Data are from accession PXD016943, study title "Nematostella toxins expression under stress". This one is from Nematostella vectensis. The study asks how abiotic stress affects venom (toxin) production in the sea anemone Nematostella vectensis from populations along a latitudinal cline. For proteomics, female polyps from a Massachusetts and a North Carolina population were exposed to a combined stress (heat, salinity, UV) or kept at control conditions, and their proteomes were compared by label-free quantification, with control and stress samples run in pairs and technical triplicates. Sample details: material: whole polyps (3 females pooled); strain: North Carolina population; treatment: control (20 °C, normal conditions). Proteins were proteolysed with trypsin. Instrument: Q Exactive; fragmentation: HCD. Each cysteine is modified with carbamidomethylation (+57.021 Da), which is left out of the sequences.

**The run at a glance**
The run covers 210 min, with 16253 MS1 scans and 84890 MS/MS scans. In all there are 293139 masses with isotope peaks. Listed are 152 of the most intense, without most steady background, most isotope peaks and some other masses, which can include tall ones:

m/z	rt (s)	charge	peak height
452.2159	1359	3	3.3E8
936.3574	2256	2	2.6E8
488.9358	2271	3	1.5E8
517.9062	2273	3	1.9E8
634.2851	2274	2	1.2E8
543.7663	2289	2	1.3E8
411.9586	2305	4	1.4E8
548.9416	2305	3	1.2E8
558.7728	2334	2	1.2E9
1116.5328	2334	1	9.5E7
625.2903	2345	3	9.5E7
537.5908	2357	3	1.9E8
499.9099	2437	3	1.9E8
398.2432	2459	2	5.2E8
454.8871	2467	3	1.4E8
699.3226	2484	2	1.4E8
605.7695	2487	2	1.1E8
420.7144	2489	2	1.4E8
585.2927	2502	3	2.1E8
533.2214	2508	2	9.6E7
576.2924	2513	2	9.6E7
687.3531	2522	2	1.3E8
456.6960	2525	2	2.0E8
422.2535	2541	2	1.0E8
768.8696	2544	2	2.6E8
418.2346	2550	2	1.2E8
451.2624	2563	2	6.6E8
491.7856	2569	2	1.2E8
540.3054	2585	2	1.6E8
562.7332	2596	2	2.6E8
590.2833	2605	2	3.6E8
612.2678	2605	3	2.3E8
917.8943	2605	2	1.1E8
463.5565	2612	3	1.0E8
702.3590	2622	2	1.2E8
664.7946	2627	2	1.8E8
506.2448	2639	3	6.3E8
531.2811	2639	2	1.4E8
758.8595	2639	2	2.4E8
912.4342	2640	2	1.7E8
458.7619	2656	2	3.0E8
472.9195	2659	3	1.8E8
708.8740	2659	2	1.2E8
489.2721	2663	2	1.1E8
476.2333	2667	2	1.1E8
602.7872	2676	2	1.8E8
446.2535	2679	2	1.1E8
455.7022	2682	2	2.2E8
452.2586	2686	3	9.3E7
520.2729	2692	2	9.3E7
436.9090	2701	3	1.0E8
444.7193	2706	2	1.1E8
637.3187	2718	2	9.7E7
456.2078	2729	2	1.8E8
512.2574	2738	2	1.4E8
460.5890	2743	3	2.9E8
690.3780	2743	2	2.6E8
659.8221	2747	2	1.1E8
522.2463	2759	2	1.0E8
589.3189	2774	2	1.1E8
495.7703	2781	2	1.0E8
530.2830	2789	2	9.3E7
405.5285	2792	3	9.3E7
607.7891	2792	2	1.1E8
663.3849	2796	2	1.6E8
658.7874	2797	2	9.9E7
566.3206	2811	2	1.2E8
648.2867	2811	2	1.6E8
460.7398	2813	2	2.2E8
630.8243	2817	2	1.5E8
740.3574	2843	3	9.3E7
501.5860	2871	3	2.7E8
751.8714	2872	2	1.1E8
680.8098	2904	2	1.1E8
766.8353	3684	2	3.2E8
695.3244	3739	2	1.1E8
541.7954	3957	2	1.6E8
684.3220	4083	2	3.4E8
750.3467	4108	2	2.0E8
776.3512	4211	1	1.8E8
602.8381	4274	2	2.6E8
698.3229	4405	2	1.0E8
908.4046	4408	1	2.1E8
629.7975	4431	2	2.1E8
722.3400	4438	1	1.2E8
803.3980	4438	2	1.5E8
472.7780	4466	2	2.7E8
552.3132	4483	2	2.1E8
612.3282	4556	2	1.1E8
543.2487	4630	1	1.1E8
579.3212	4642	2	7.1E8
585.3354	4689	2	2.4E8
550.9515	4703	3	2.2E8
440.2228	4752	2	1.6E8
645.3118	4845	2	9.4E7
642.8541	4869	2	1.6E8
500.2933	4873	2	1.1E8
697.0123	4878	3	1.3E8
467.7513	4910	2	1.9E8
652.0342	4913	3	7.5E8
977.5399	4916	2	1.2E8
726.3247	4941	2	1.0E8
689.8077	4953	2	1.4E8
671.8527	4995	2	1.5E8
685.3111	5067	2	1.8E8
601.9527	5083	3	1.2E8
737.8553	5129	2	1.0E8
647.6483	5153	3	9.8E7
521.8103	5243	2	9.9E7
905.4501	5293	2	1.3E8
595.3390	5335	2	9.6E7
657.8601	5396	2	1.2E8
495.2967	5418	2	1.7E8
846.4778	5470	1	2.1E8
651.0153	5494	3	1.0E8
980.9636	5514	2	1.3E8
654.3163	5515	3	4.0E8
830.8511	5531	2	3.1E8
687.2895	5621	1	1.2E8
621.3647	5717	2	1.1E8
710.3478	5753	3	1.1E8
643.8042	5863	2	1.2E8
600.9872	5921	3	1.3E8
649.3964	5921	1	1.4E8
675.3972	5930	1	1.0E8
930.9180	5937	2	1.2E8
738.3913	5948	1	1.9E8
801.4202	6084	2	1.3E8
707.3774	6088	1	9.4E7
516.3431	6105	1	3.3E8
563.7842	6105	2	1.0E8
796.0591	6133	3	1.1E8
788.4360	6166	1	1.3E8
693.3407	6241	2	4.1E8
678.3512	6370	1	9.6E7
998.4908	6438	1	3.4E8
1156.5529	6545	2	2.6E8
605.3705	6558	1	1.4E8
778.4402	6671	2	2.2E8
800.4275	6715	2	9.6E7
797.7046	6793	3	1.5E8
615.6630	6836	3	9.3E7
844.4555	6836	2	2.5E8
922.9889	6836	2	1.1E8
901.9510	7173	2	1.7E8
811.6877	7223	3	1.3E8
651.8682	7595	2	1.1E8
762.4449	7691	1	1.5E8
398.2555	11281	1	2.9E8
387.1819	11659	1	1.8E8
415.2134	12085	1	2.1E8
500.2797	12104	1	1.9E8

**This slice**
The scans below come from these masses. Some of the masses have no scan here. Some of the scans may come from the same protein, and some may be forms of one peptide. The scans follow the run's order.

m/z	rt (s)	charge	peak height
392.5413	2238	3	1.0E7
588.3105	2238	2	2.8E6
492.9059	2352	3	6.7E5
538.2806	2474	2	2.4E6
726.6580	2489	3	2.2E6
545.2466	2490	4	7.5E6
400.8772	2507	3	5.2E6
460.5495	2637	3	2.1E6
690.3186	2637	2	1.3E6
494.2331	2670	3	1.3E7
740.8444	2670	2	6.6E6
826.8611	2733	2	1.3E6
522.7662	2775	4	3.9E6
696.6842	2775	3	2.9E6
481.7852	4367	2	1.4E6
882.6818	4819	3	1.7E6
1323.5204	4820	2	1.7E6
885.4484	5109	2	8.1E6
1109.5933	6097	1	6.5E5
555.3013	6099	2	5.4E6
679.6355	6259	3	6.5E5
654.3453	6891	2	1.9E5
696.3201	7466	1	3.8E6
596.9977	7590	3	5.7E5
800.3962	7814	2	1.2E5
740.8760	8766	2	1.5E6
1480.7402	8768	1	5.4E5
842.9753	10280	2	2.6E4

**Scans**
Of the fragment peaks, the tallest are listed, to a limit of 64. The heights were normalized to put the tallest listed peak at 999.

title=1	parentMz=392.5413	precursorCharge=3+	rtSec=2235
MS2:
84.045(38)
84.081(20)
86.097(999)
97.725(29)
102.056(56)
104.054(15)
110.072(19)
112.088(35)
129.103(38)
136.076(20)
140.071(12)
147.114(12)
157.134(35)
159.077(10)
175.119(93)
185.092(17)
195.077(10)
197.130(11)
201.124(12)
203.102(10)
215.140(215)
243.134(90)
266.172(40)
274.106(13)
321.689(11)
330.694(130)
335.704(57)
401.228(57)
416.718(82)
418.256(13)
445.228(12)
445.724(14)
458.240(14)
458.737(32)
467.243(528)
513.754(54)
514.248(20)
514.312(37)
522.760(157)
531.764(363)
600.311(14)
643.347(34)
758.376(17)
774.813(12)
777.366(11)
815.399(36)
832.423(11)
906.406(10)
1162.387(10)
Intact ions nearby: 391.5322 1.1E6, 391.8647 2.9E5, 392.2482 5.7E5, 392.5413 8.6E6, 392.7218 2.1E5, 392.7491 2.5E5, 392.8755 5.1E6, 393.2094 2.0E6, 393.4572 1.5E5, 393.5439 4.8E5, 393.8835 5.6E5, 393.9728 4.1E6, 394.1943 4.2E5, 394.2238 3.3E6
Interpretation: IETGDELSRR
Chance of being right: 0.99
Labelled peaks:
84.045 immonium E-H2O
86.097 immonium L/I
102.056 immonium E
112.088 immonium R-NH3
159.077 internal-TG
175.119 y1
201.124 internal-LS
215.140 a2
243.134 b2
266.172 y4++
274.106 internal-TGD
321.689 y5-H2O++
330.694 y5++
401.228 y3-NH3
416.718 y7++
418.256 y3
458.240 y8-H2O++
467.243 y8++
514.312 y4-NH3
522.760 y9-H2O++
531.764 y9++
643.347 y5-NH3
758.376 y6-NH3
815.399 y7-NH3
832.423 y7

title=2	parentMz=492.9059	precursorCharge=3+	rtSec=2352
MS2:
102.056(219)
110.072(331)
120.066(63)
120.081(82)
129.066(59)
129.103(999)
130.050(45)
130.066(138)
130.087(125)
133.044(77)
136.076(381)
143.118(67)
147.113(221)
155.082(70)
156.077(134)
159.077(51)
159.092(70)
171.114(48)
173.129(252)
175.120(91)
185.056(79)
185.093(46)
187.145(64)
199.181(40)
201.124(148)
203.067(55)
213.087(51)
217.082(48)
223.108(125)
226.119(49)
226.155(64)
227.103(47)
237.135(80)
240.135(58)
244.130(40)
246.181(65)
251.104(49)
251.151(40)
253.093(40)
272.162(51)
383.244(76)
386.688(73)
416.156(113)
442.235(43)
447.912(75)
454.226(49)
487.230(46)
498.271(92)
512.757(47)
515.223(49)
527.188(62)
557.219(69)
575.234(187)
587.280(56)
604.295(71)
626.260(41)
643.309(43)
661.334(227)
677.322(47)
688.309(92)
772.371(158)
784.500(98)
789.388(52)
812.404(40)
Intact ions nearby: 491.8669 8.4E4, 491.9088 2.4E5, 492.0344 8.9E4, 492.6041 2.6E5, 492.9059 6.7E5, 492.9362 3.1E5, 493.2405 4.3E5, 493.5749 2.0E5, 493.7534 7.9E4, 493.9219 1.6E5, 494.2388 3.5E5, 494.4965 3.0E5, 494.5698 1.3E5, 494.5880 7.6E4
Interpretation: DDKSELQYDHVK
Chance of being right: 0.98
Labelled peaks:
102.056 immonium E
110.072 immonium H
129.103 y1-H2O
130.087 y1-NH3
136.076 immonium Y
147.113 y1
203.067 a2
246.181 y2
383.244 y3
386.688 y6-NH3++
416.156 internal-YDH
487.230 precursor-NH3+++
498.271 y4
515.223 internal-YDHV
557.219 b5-H2O
575.234 b5
643.309 y5-H2O
661.334 y5
688.309 b6
772.371 y6-NH3
789.388 y6

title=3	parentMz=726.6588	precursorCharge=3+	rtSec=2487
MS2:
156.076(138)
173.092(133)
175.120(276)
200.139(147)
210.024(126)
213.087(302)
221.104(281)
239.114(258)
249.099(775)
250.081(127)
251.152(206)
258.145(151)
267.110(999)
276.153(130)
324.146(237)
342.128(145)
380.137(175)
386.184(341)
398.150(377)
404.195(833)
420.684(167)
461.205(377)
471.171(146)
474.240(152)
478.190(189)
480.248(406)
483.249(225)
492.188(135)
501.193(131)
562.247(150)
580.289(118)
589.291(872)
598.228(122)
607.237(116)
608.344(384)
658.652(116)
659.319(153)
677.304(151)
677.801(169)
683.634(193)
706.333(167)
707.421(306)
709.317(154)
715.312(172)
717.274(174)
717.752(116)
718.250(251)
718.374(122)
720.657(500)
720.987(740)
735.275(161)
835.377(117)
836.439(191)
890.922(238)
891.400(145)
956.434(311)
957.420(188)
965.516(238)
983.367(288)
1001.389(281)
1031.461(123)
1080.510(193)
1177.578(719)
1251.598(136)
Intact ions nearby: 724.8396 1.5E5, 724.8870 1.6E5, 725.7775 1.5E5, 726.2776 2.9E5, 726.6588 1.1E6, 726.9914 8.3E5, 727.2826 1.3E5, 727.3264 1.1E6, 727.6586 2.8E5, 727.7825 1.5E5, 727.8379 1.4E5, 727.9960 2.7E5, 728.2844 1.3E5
Interpretation: EHMKEEGCPDEEVKGFEK
Chance of being right: 0.99
Labelled peaks:
213.087 internal-PD
239.114 a2
249.099 b2-H2O
258.145 y2-H2O
267.110 b2
276.153 y2
342.128 internal-PDE
380.137 b3-H2O
398.150 b3
471.171 internal-PDEE
474.240 y8-H2O++
480.248 y4
483.249 y8++
492.188 b8-H2O++
501.193 b8++
580.289 y10-H2O++
589.291 y10++
598.228 b10-H2O++
607.237 b10++
608.344 y5
707.421 y6
720.657 precursor-H2O+++
720.987 precursor-NH3+++
836.439 y7
890.922 y15++
956.434 y16++
983.367 b8-H2O
1001.389 b8
1080.510 y9
1177.578 y10

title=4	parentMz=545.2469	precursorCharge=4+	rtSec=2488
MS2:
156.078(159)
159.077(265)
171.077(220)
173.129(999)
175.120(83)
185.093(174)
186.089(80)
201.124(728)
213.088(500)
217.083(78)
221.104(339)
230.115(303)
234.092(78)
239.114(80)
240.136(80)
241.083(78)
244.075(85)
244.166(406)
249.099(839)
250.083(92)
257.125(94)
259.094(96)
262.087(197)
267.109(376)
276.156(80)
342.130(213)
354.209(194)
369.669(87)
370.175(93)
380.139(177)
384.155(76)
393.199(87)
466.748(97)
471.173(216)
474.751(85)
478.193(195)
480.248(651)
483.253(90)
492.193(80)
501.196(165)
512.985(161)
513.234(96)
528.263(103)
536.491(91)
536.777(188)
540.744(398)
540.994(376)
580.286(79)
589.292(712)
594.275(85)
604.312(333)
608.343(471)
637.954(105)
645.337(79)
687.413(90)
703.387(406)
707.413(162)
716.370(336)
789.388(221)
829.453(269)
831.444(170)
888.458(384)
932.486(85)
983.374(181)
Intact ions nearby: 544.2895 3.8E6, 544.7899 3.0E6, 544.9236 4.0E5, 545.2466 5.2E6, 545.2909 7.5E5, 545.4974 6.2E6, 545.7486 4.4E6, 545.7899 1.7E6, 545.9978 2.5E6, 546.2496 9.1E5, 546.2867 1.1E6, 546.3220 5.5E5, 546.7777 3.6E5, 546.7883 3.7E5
The same neutral mass as scan 3, in a different charge state and at about the same time. The peaks in common include that scan's b2, b8++, y2, y4, y5, y6, y8++ and y10++.
Interpretation: EHMKEEGCPDEEVKGFEK
Chance of being right: 0.90
Labelled peaks:
239.114 a2
249.099 b2-H2O
267.109 b2
276.156 y2
342.130 internal-PDE
354.209 y6++
380.139 b3-H2O
384.155 b6-NH3++
393.199 y10+++
471.173 internal-PDEE
480.248 y4
483.253 y8++
492.193 b8-H2O++
501.196 b8++
512.985 y17++++
513.234 y17++++ 13C
540.744 precursor-H2O++++
540.994 precursor-H2O++++ 13C
580.286 y10-H2O++
589.292 y10++
594.275 y15+++
608.343 y5
637.954 y16+++
707.413 y6
983.374 b8-H2O

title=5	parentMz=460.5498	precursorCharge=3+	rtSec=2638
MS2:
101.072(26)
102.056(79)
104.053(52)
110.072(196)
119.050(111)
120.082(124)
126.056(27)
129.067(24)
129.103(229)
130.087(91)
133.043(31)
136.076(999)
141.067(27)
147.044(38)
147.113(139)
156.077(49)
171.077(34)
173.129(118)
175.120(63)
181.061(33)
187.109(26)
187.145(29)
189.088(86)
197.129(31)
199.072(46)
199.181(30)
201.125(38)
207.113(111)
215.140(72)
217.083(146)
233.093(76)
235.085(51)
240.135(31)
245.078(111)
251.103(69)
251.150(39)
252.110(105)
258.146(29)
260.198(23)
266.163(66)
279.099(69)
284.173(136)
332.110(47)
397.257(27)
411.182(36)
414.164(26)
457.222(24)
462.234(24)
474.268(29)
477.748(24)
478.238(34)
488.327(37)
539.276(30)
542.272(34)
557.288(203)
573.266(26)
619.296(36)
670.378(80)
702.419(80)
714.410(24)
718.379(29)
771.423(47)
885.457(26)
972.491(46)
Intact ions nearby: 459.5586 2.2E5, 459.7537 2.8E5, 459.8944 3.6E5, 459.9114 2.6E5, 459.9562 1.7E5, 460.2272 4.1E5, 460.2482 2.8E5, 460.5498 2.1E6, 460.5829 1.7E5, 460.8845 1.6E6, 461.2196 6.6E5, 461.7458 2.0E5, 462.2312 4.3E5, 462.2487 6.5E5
Interpretation: YDESNTICLHK
Chance of being right: 0.99
Labelled peaks:
102.056 immonium E
110.072 immonium H
129.103 y1-H2O
130.087 y1-NH3
133.043 immonium C(cam)
136.076 immonium Y
147.113 y1
187.145 internal-TI-CO
189.088 internal-ES-CO
197.129 internal-TI-H2O
199.072 internal-ES-H2O
215.140 internal-TI
217.083 internal-ES
245.078 internal-DE
251.103 a2
251.150 internal-LH
266.163 y2-H2O
279.099 b2
284.173 y2
332.110 internal-DES
397.257 y3
411.182 internal-CLH
477.748 y8-H2O++
478.238 y8-NH3++
539.276 y4-H2O
542.272 y9-H2O++
557.288 y4
670.378 y5
771.423 y6
885.457 y7
972.491 y8

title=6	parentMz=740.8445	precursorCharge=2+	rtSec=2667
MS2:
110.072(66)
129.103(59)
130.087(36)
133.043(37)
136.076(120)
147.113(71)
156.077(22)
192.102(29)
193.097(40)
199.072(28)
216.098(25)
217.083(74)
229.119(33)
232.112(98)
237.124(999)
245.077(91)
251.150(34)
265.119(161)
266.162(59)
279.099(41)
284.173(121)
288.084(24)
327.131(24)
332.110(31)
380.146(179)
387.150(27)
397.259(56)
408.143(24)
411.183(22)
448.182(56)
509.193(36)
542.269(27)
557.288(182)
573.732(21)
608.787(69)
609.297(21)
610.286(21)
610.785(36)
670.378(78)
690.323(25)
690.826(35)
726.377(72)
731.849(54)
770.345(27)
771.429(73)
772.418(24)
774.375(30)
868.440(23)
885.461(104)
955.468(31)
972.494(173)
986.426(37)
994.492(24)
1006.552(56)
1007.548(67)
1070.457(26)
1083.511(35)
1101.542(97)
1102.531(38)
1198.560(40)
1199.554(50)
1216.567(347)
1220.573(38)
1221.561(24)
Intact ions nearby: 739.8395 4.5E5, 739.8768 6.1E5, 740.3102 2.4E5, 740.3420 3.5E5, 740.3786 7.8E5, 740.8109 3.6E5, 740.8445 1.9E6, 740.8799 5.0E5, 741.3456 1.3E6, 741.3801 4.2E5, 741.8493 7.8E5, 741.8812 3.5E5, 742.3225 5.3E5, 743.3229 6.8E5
Compared with scan 5, this peptide measures about 101.05 Da heavier. Shared peaks include scan 5's y1, y2, y3, y4, y5, y6, y7 and y8. Shifted by that mass: scan 5's b2 to 380.146 (b3 here).
Interpretation: TYDESNTICLHK
Chance of being right: 0.99
Labelled peaks:
110.072 immonium H
129.103 y1-H2O
130.087 y1-NH3
133.043 immonium C(cam)
136.076 immonium Y
147.113 y1
199.072 internal-ES-H2O
216.098 internal-NT
217.083 internal-ES
237.124 a2
245.077 internal-DE
251.150 internal-LH
265.119 b2
266.162 y2-H2O
279.099 internal-YD
284.173 y2
332.110 internal-DES
380.146 b3
397.259 y3
408.143 internal-YDE
411.183 internal-CLH
509.193 b4
542.269 y9-H2O++
557.288 y4
608.787 y10++
670.378 y5
690.323 y11++
690.826 y11++ 13C
771.429 y6
868.440 y7-NH3
885.461 y7
955.468 y8-NH3
972.494 y8
1101.542 y9
1198.560 y10-H2O
1199.554 y10-NH3
1216.567 y10

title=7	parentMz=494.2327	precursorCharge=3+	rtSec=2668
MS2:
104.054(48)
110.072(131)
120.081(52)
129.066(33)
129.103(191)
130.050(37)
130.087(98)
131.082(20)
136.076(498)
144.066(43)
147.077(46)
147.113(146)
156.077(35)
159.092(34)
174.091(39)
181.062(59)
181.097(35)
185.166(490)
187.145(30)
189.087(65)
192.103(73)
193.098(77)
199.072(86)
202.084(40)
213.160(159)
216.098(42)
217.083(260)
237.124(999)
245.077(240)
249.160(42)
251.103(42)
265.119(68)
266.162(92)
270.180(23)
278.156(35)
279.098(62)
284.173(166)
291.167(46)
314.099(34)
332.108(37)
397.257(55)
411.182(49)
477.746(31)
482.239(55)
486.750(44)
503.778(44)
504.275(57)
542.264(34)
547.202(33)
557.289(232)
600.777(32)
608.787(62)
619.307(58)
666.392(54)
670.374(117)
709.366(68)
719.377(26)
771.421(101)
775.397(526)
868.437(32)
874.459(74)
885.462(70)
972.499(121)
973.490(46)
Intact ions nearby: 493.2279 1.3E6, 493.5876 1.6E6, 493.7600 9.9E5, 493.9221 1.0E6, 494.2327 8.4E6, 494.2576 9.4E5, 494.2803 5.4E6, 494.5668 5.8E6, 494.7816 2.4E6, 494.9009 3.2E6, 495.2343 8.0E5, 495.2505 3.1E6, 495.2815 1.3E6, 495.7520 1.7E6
The same neutral mass as scan 6, in a different charge state and at about the same time. Recurring here: that scan's y2, y3, y4, y5, y6, y7, y8 and y10++.
Interpretation: TYDESNTICLHK
Chance of being right: 0.99
Labelled peaks:
110.072 immonium H
129.103 y1-H2O
130.087 y1-NH3
136.076 immonium Y
147.113 y1
189.087 internal-ES-CO
199.072 internal-ES-H2O
202.084 internal-SN
216.098 internal-NT
217.083 internal-ES
237.124 a2
245.077 internal-DE
251.103 internal-YD-CO
265.119 b2
266.162 y2-H2O
279.098 internal-YD
284.173 y2
314.099 internal-DES-H2O
332.108 internal-DES
397.257 y3
411.182 internal-CLH
477.746 y8-H2O++
486.750 y8++
542.264 y9-H2O++
557.289 y4
608.787 y10++
670.374 y5
771.421 y6
868.437 y7-NH3
885.462 y7
972.499 y8

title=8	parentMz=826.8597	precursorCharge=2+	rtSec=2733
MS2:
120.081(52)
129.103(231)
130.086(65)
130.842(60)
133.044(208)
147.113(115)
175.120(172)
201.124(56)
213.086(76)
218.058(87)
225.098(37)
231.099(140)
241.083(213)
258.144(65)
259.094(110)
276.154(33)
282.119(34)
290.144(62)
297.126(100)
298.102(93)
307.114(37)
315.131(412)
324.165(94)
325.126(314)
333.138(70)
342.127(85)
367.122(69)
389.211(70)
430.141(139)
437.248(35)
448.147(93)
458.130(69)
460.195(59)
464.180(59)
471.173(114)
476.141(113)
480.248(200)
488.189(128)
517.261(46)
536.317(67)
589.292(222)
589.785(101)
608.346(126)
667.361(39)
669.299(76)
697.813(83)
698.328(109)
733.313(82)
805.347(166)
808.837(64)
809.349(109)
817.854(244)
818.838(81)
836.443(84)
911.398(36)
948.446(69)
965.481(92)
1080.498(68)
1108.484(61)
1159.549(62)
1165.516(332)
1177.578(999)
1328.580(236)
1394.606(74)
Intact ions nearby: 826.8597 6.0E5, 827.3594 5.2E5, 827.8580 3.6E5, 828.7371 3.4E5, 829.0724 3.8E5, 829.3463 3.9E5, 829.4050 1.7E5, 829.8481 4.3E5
Against scan 3, this peptide measures about 525.25 Da lighter. Recurring here: that scan's y2, y4, y5, y7, y10 and y10++. Shifted by that mass: scan 3's b8 to 476.141 (b4 here).
Interpretation: EEGCPDEEVKGFEK
Chance of being right: 0.90
Labelled peaks:
120.081 immonium F
129.103 y1-H2O
130.086 y1-NH3
133.044 immonium C(cam)
147.113 y1
213.086 internal-PD
218.058 internal-GC
231.099 a2
241.083 b2-H2O
258.144 y2-H2O
259.094 b2
276.154 y2
298.102 b3-H2O
342.127 internal-PDE
430.141 internal-GCPD
448.147 a4
458.130 b4-H2O
471.173 internal-PDEE
476.141 b4
480.248 y4
589.292 y10++
608.346 y5
669.299 y11++
697.813 y12++
698.328 internal-PDEEVK
817.854 precursor-H2O++
836.443 y7
965.481 y8
1159.549 y10-H2O
1177.578 y10
1394.606 y12

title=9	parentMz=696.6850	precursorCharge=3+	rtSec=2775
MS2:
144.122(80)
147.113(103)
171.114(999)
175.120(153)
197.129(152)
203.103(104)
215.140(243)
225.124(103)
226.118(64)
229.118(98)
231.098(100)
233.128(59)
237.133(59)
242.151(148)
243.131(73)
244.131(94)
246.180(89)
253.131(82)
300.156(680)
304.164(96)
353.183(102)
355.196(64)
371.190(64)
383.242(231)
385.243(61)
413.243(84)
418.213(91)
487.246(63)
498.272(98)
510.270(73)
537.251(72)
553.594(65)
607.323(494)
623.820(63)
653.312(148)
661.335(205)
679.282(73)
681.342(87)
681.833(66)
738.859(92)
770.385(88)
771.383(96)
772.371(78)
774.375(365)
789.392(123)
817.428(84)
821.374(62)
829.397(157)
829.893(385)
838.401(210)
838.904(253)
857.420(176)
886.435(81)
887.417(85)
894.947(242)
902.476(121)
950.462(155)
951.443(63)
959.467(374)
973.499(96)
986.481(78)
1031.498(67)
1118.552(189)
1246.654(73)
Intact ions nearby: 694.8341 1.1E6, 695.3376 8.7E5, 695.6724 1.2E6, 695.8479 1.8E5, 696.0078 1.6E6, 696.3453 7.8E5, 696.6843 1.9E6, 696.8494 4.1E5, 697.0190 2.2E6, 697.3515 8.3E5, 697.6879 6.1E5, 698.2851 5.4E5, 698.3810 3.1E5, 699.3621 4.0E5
Against scan 2, this peptide measures about 611.34 Da heavier. Shared peaks include scan 2's y1, y2, y3, y4, y5 and y6.
Interpretation: AVEIQADDKSELQYDHVK
Chance of being right: 0.99
Labelled peaks:
147.113 y1
171.114 b2
229.118 internal-VE
242.151 internal-IQ
244.131 internal-DK
246.180 y2
300.156 b3
383.242 y3
413.243 b4
498.272 y4
623.820 y10++
661.335 y5
681.342 y11++
738.859 y12++
771.383 y6-H2O
772.371 y6-NH3
774.375 y13++
789.392 y6
829.397 y14-H2O++
829.893 y14-NH3++
838.401 y14++
838.904 y14++ 13C
886.435 y15-NH3++
894.947 y15++
902.476 y7
950.462 y16-H2O++
959.467 y16++
1118.552 y9
1246.654 y10

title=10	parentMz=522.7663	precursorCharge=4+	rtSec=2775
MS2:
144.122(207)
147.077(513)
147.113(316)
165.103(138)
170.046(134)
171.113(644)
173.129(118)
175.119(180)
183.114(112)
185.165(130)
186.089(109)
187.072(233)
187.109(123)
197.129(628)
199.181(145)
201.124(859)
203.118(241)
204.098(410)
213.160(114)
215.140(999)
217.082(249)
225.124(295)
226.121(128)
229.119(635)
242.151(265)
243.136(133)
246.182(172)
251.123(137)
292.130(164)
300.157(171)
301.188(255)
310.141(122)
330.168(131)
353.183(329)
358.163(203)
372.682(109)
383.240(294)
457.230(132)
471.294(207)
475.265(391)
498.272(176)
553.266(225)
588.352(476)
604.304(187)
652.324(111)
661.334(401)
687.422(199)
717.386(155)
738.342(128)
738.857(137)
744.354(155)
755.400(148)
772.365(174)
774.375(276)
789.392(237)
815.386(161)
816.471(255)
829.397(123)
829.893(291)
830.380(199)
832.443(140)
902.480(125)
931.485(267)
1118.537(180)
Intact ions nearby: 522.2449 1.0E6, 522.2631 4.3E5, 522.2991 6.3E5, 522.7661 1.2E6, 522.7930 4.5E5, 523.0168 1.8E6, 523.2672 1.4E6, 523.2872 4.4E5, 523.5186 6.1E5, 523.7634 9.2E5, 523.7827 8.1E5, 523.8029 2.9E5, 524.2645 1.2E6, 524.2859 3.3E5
Same neutral mass as scan 9, in a different charge state and at about the same time. Recurring here: scan 9's y2, y3, y4, y5, y6, y7, y12++ and y13++.
Interpretation: AVEIQADDKSELQYDHVK
Chance of being right: 0.99
Labelled peaks:
147.113 y1
171.113 b2
246.182 y2
300.157 b3
330.168 internal-SEL
383.240 y3
498.272 y4
661.334 y5
738.857 y12++
772.365 y6-NH3
774.375 y13++
789.392 y6
829.397 y14-H2O++
829.893 y14-NH3++
902.480 y7

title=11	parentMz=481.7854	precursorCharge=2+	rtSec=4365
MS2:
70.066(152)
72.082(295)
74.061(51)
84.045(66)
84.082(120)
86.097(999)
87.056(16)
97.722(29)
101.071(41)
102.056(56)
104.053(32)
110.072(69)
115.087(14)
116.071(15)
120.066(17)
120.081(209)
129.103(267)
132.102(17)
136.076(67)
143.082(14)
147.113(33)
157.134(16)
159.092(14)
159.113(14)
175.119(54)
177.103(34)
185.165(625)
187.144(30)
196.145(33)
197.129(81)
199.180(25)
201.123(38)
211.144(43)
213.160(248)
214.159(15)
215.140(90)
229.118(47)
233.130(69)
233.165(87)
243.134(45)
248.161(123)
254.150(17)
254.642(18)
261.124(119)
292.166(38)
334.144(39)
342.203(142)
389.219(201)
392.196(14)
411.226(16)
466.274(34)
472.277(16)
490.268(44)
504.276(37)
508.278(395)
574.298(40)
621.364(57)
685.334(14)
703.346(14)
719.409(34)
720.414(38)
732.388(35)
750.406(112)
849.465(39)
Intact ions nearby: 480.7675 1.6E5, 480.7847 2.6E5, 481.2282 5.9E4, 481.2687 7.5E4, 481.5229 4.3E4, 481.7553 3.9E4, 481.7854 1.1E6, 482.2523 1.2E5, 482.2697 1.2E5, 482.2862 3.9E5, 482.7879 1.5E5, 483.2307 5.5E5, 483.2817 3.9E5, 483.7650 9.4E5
Interpretation: LVEIPYKT
Chance of being right: 0.99
Labelled peaks:
70.066 immonium P
72.082 immonium V
74.061 immonium T
84.045 immonium E-H2O
84.082 immonium K-NH3
86.097 immonium L/I
102.056 y1-H2O
120.066 y1
136.076 immonium Y
185.165 a2
201.123 internal-VE-CO
211.144 internal-IP
213.160 b2
215.140 internal-EI-CO
229.118 internal-VE
233.130 internal-PY-CO
243.134 internal-EI
248.161 y2
254.642 y4++
261.124 internal-PY
292.166 internal-YK
342.203 b3
389.219 internal-PYK
411.226 y3
490.268 y4-H2O
508.278 y4
621.364 y5
732.388 y6-H2O
750.406 y6

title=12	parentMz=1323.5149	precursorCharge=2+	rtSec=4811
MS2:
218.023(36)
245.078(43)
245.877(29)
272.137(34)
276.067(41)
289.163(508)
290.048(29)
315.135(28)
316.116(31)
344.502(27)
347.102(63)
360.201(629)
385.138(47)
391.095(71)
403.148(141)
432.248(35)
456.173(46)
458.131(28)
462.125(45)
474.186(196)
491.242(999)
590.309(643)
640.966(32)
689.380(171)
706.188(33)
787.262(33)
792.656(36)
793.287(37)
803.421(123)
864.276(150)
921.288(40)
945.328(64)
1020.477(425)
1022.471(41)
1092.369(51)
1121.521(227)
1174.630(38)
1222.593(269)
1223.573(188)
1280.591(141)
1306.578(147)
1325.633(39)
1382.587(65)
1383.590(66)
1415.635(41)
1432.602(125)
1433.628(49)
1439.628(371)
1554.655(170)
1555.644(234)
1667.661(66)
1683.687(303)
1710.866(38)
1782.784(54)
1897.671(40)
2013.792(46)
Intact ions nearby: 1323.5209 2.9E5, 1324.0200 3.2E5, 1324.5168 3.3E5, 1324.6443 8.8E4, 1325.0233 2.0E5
Interpretation: SAEDACDDVEDGCTTGCNVVMANR
Chance of being right: 0.90
Labelled peaks:
245.078 internal-ED
272.137 y2-NH3
276.067 internal-CD
289.163 y2
316.116 internal-AED
347.102 internal-DAC
360.201 y3
385.138 b4-H2O
391.095 internal-CDD
403.148 b4
456.173 b5-H2O
474.186 b5
491.242 y4
590.309 y5
689.380 y6
803.421 y7
864.276 b8
945.328 b9-H2O
1020.477 y9
1121.521 y10
1439.628 y13
1554.655 y14
1683.687 y15
1782.784 y16

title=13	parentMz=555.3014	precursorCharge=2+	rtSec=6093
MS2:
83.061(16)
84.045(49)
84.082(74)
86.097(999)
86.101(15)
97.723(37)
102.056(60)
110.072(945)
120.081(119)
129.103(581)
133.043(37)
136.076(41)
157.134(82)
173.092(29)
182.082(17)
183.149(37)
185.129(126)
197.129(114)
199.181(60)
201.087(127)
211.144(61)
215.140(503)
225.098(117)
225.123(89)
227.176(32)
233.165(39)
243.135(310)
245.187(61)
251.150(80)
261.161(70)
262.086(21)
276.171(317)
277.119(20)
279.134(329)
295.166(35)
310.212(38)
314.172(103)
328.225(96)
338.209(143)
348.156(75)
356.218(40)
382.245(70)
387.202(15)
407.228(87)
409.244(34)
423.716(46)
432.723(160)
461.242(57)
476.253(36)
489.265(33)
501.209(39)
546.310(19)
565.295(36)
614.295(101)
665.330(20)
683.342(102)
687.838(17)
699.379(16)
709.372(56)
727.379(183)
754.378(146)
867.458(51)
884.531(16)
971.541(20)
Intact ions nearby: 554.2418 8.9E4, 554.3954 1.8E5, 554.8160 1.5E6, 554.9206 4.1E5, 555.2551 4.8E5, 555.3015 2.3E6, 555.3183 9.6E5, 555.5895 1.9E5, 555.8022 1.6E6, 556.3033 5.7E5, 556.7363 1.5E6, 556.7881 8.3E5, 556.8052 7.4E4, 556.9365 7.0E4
Interpretation: ELLAEFKPY
Chance of being right: 0.99
Labelled peaks:
84.045 immonium E-H2O
84.082 immonium K-NH3
86.097 immonium L/I
102.056 a1
120.081 immonium F
136.076 immonium Y
157.134 internal-LA-CO
173.092 internal-AE-CO
182.082 y1
185.129 internal-LA
199.181 internal-LL-CO
201.087 internal-AE
215.140 a2
225.123 b2-H2O
227.176 internal-LL
243.135 b2
276.171 internal-FK
277.119 internal-EF
279.134 y2
314.172 internal-LAE
328.225 a3
338.209 b3-H2O
348.156 internal-AEF
356.218 b3
407.228 y3
409.244 b4-H2O
461.242 internal-LAEF
476.253 internal-AEFK
665.330 y5-H2O
683.342 y5
754.378 y6
867.458 y7

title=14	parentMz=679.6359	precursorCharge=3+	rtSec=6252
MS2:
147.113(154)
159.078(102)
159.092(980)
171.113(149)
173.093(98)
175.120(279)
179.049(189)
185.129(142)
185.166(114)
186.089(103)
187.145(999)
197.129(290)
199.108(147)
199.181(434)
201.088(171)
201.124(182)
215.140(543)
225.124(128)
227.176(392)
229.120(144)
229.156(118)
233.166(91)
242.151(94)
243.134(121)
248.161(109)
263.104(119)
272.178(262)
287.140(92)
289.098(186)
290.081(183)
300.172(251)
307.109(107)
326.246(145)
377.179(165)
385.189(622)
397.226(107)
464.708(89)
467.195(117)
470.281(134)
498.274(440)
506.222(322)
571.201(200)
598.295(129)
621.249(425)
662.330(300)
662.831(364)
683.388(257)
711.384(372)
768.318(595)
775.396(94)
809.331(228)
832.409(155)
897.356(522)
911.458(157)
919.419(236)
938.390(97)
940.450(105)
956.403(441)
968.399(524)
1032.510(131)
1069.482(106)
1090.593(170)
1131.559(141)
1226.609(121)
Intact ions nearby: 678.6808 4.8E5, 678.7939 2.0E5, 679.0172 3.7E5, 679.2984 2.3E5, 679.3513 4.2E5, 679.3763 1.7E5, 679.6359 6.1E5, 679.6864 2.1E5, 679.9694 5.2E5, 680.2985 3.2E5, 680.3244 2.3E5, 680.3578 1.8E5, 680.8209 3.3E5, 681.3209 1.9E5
Interpretation: SGKEYDEFLAEFDESDR
Chance of being right: 0.99
Labelled peaks:
175.120 y1
377.179 y3
506.222 y4
621.249 y5
768.318 y6
809.331 b7
897.356 y7
938.390 b8-H2O
956.403 b8
968.399 y8
1069.482 b9

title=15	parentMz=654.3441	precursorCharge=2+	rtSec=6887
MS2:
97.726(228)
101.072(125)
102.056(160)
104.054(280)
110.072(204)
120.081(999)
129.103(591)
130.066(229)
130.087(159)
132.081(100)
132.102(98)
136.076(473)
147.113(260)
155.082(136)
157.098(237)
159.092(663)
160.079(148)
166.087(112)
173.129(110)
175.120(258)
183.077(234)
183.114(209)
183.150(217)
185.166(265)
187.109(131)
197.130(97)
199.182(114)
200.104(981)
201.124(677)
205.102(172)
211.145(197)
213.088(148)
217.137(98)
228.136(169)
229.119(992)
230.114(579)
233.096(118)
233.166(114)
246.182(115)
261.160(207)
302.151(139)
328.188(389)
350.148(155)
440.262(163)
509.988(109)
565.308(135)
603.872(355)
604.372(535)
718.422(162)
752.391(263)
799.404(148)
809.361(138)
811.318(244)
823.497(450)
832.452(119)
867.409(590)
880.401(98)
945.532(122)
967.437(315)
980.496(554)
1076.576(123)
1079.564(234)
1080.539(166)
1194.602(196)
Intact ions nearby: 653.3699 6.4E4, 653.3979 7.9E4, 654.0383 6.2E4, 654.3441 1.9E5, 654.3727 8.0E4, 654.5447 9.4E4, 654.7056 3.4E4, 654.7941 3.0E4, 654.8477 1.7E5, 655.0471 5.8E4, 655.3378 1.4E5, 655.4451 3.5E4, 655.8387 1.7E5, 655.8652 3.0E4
Interpretation: LDVLDTFEEVK
Chance of being right: 0.99
Labelled peaks:
102.056 immonium E
120.081 immonium F
129.103 y1-H2O
130.087 y1-NH3
147.113 y1
201.124 a2
229.119 b2
246.182 y2
328.188 b3
752.391 y6
867.409 y7
980.496 y8
1079.564 y9
1194.602 y10

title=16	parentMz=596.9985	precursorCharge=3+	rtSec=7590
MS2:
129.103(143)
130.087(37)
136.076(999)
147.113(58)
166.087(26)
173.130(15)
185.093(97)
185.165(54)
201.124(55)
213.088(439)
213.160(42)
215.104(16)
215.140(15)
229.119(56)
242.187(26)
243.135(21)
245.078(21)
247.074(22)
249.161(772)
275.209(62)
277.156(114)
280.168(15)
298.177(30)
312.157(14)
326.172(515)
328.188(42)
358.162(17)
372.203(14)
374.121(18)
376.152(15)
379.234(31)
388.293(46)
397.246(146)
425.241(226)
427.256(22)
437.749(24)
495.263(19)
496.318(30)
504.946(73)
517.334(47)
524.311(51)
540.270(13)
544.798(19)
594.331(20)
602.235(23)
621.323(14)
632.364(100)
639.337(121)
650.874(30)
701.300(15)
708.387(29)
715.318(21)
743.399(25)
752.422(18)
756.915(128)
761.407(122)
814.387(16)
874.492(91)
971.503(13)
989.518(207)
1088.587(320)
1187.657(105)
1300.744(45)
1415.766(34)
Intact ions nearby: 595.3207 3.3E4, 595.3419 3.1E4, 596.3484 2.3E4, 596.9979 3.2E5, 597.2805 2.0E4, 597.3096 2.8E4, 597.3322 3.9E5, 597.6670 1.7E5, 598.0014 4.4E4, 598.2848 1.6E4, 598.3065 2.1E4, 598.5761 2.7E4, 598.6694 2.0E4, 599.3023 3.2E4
Interpretation: LYPDLVVDIEDELKK
Chance of being right: 0.99
Labelled peaks:
129.103 y1-H2O
130.087 y1-NH3
136.076 immonium Y
147.113 y1
185.093 internal-PD-CO
185.165 internal-LV-CO
201.124 internal-DL-CO
213.088 internal-PD
213.160 internal-LV
215.104 internal-VD
215.140 internal-IE-CO
229.119 internal-DL
242.187 internal-LK
243.135 internal-IE
245.078 internal-ED
249.161 a2
275.209 y2
277.156 b2
326.172 internal-PDL
328.188 internal-DLV
358.162 internal-DIE
372.203 y6-H2O++
374.121 internal-EDE
376.152 internal-YPD
388.293 y3
425.241 internal-PDLV
427.256 internal-DLVV
437.749 y7++
495.263 y8++
504.946 y13+++
517.334 y4
524.311 internal-PDLVV
544.798 y9++
594.331 y10++
632.364 y5
639.337 internal-PDLVVD
650.874 y11++
708.387 y12++
743.399 y6-H2O
756.915 y13++
761.407 y6
874.492 y7
971.503 y8-H2O
989.518 y8
1088.587 y9
1187.657 y10
1300.744 y11
1415.766 y12

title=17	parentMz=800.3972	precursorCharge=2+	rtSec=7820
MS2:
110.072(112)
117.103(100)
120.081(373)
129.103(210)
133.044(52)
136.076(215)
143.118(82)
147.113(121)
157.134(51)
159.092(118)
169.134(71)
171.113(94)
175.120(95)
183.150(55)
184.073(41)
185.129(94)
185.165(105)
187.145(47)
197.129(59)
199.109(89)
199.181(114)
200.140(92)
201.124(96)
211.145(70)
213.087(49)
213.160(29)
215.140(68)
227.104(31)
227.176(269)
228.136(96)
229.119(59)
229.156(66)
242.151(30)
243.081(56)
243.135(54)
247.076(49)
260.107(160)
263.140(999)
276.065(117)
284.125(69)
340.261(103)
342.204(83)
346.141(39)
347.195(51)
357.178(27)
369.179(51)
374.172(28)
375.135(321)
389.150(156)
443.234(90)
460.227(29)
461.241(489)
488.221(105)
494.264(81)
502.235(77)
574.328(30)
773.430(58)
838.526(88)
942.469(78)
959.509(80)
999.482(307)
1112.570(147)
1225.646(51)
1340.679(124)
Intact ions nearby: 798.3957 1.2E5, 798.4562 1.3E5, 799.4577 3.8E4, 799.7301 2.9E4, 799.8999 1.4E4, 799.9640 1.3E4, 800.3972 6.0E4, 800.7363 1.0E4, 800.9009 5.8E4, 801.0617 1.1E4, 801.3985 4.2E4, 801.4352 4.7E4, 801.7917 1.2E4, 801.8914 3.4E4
Interpretation: VCDLLGDFSVFAEK
Chance of being right: 0.99
Labelled peaks:
120.081 immonium F
129.103 y1-H2O
133.044 immonium C(cam)
147.113 y1
260.107 b2
342.204 internal-DLL
347.195 y3
375.135 b3
389.150 internal-CDL
460.227 a4
488.221 b4
494.264 y4
502.235 internal-CDLL
942.469 y8
999.482 y9
1112.570 y10
1225.646 y11
1340.679 y12

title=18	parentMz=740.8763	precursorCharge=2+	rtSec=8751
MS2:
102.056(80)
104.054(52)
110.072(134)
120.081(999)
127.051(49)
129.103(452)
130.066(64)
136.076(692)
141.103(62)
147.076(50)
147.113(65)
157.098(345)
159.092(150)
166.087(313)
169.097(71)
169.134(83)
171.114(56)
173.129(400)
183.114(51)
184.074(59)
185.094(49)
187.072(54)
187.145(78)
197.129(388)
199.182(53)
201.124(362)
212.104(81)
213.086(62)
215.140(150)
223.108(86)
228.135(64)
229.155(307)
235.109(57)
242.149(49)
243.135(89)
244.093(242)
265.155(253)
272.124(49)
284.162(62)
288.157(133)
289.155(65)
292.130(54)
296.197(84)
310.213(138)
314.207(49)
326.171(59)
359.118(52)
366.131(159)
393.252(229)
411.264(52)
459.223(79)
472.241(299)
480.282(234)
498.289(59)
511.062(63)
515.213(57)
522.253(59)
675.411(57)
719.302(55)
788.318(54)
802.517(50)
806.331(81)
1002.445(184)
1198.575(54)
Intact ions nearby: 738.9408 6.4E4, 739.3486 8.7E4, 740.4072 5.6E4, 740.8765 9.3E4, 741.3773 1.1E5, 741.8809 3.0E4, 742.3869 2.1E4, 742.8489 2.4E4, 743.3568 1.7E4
Interpretation: GVDQDGFSPVLTVF
Chance of being right: 0.99
Labelled peaks:
120.081 immonium F
129.103 a2
157.098 b2
166.087 y1
265.155 y2
272.124 b3
284.162 internal-SPV
292.130 internal-GFS
296.197 internal-VLT-H2O
310.213 internal-PVL
314.207 internal-VLT
359.118 internal-DQD
411.264 internal-PVLT
515.213 b5
675.411 y6
719.302 b7
788.318 b8-H2O
806.331 b8
1002.445 b10
1198.575 b12-H2O

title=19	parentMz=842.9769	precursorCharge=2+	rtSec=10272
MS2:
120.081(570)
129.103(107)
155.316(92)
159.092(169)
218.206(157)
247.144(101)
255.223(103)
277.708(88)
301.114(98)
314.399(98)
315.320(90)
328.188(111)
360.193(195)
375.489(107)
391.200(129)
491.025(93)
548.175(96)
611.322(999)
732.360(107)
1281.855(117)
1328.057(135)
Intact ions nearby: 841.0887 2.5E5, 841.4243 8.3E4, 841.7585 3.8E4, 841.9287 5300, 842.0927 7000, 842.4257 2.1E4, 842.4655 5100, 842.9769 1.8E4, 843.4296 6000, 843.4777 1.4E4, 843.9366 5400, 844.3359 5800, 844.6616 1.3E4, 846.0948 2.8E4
Interpretation: unknown

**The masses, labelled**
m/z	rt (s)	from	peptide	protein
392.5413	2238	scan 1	IETGDELSRR	Coactosin-like protein (A7SI89)
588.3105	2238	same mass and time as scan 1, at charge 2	IETGDELSRR	Coactosin-like protein (A7SI89)
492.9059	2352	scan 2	DDKSELQYDHVK	Coactosin-like protein (A7SI89)
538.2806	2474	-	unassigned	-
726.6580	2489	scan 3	EHMKEEGCPDEEVKGFEK	TCTP domain-containing protein (A7SUA9)
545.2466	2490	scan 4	EHMKEEGCPDEEVKGFEK	TCTP domain-containing protein (A7SUA9)
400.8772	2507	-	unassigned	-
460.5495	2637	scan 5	YDESNTICLHK	Coactosin-like protein (A7SI89)
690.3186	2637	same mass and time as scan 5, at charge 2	YDESNTICLHK	Coactosin-like protein (A7SI89)
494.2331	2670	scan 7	TYDESNTICLHK	Coactosin-like protein (A7SI89)
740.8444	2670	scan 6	TYDESNTICLHK	Coactosin-like protein (A7SI89)
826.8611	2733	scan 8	EEGCPDEEVKGFEK	TCTP domain-containing protein (A7SUA9)
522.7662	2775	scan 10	AVEIQADDKSELQYDHVK	Coactosin-like protein (A7SI89)
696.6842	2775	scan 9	AVEIQADDKSELQYDHVK	Coactosin-like protein (A7SI89)
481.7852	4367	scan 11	LVEIPYKT	TCTP domain-containing protein (A7SUA9)
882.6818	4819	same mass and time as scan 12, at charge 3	SAEDACDDVEDGCTTGCNVVMANR	TCTP domain-containing protein (A7SUA9)
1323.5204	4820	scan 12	SAEDACDDVEDGCTTGCNVVMANR	TCTP domain-containing protein (A7SUA9)
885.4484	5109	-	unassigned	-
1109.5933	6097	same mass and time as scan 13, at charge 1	ELLAEFKPY	TCTP domain-containing protein (A7SUA9)
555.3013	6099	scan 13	ELLAEFKPY	TCTP domain-containing protein (A7SUA9)
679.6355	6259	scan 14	SGKEYDEFLAEFDESDR	Coactosin-like protein (A7SI89)
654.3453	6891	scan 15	LDVLDTFEEVK	Adenylosuccinate synthetase (A7SV96)
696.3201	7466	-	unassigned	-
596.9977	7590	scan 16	LYPDLVVDIEDELKK	Adenylosuccinate synthetase (A7SV96)
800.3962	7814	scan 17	VCDLLGDFSVFAEK	Adenylosuccinate synthetase (A7SV96)
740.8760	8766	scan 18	GVDQDGFSPVLTVF	TCTP domain-containing protein (A7SUA9)
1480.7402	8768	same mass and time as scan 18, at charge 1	GVDQDGFSPVLTVF	TCTP domain-containing protein (A7SUA9)
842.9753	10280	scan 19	unassigned	-

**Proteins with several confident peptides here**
- Scans 1, 2, 5, 6, 7, 9, 10 and 14: 6 peptides of Coactosin-like protein (NEMVEDRAFT_v1g170922, A7SI89). These scans cover residues 31-59, 66-75 and 111-128 of its 143 residues.
- Scans 3, 4, 8, 11, 12, 13 and 18: 6 peptides of TCTP domain-containing protein (NEMVEDRAFT_v1g132059, A7SUA9). These scans cover residues 14-45, 48-56, 62-79 and 123-136 of its 153 residues.
- Scans 15, 16 and 17: 3 peptides of Adenylosuccinate synthetase (NEMVEDRAFT_v1g247608, A7SV96). These scans cover residues 166-179, 190-204 and 348-358 of its 441 residues.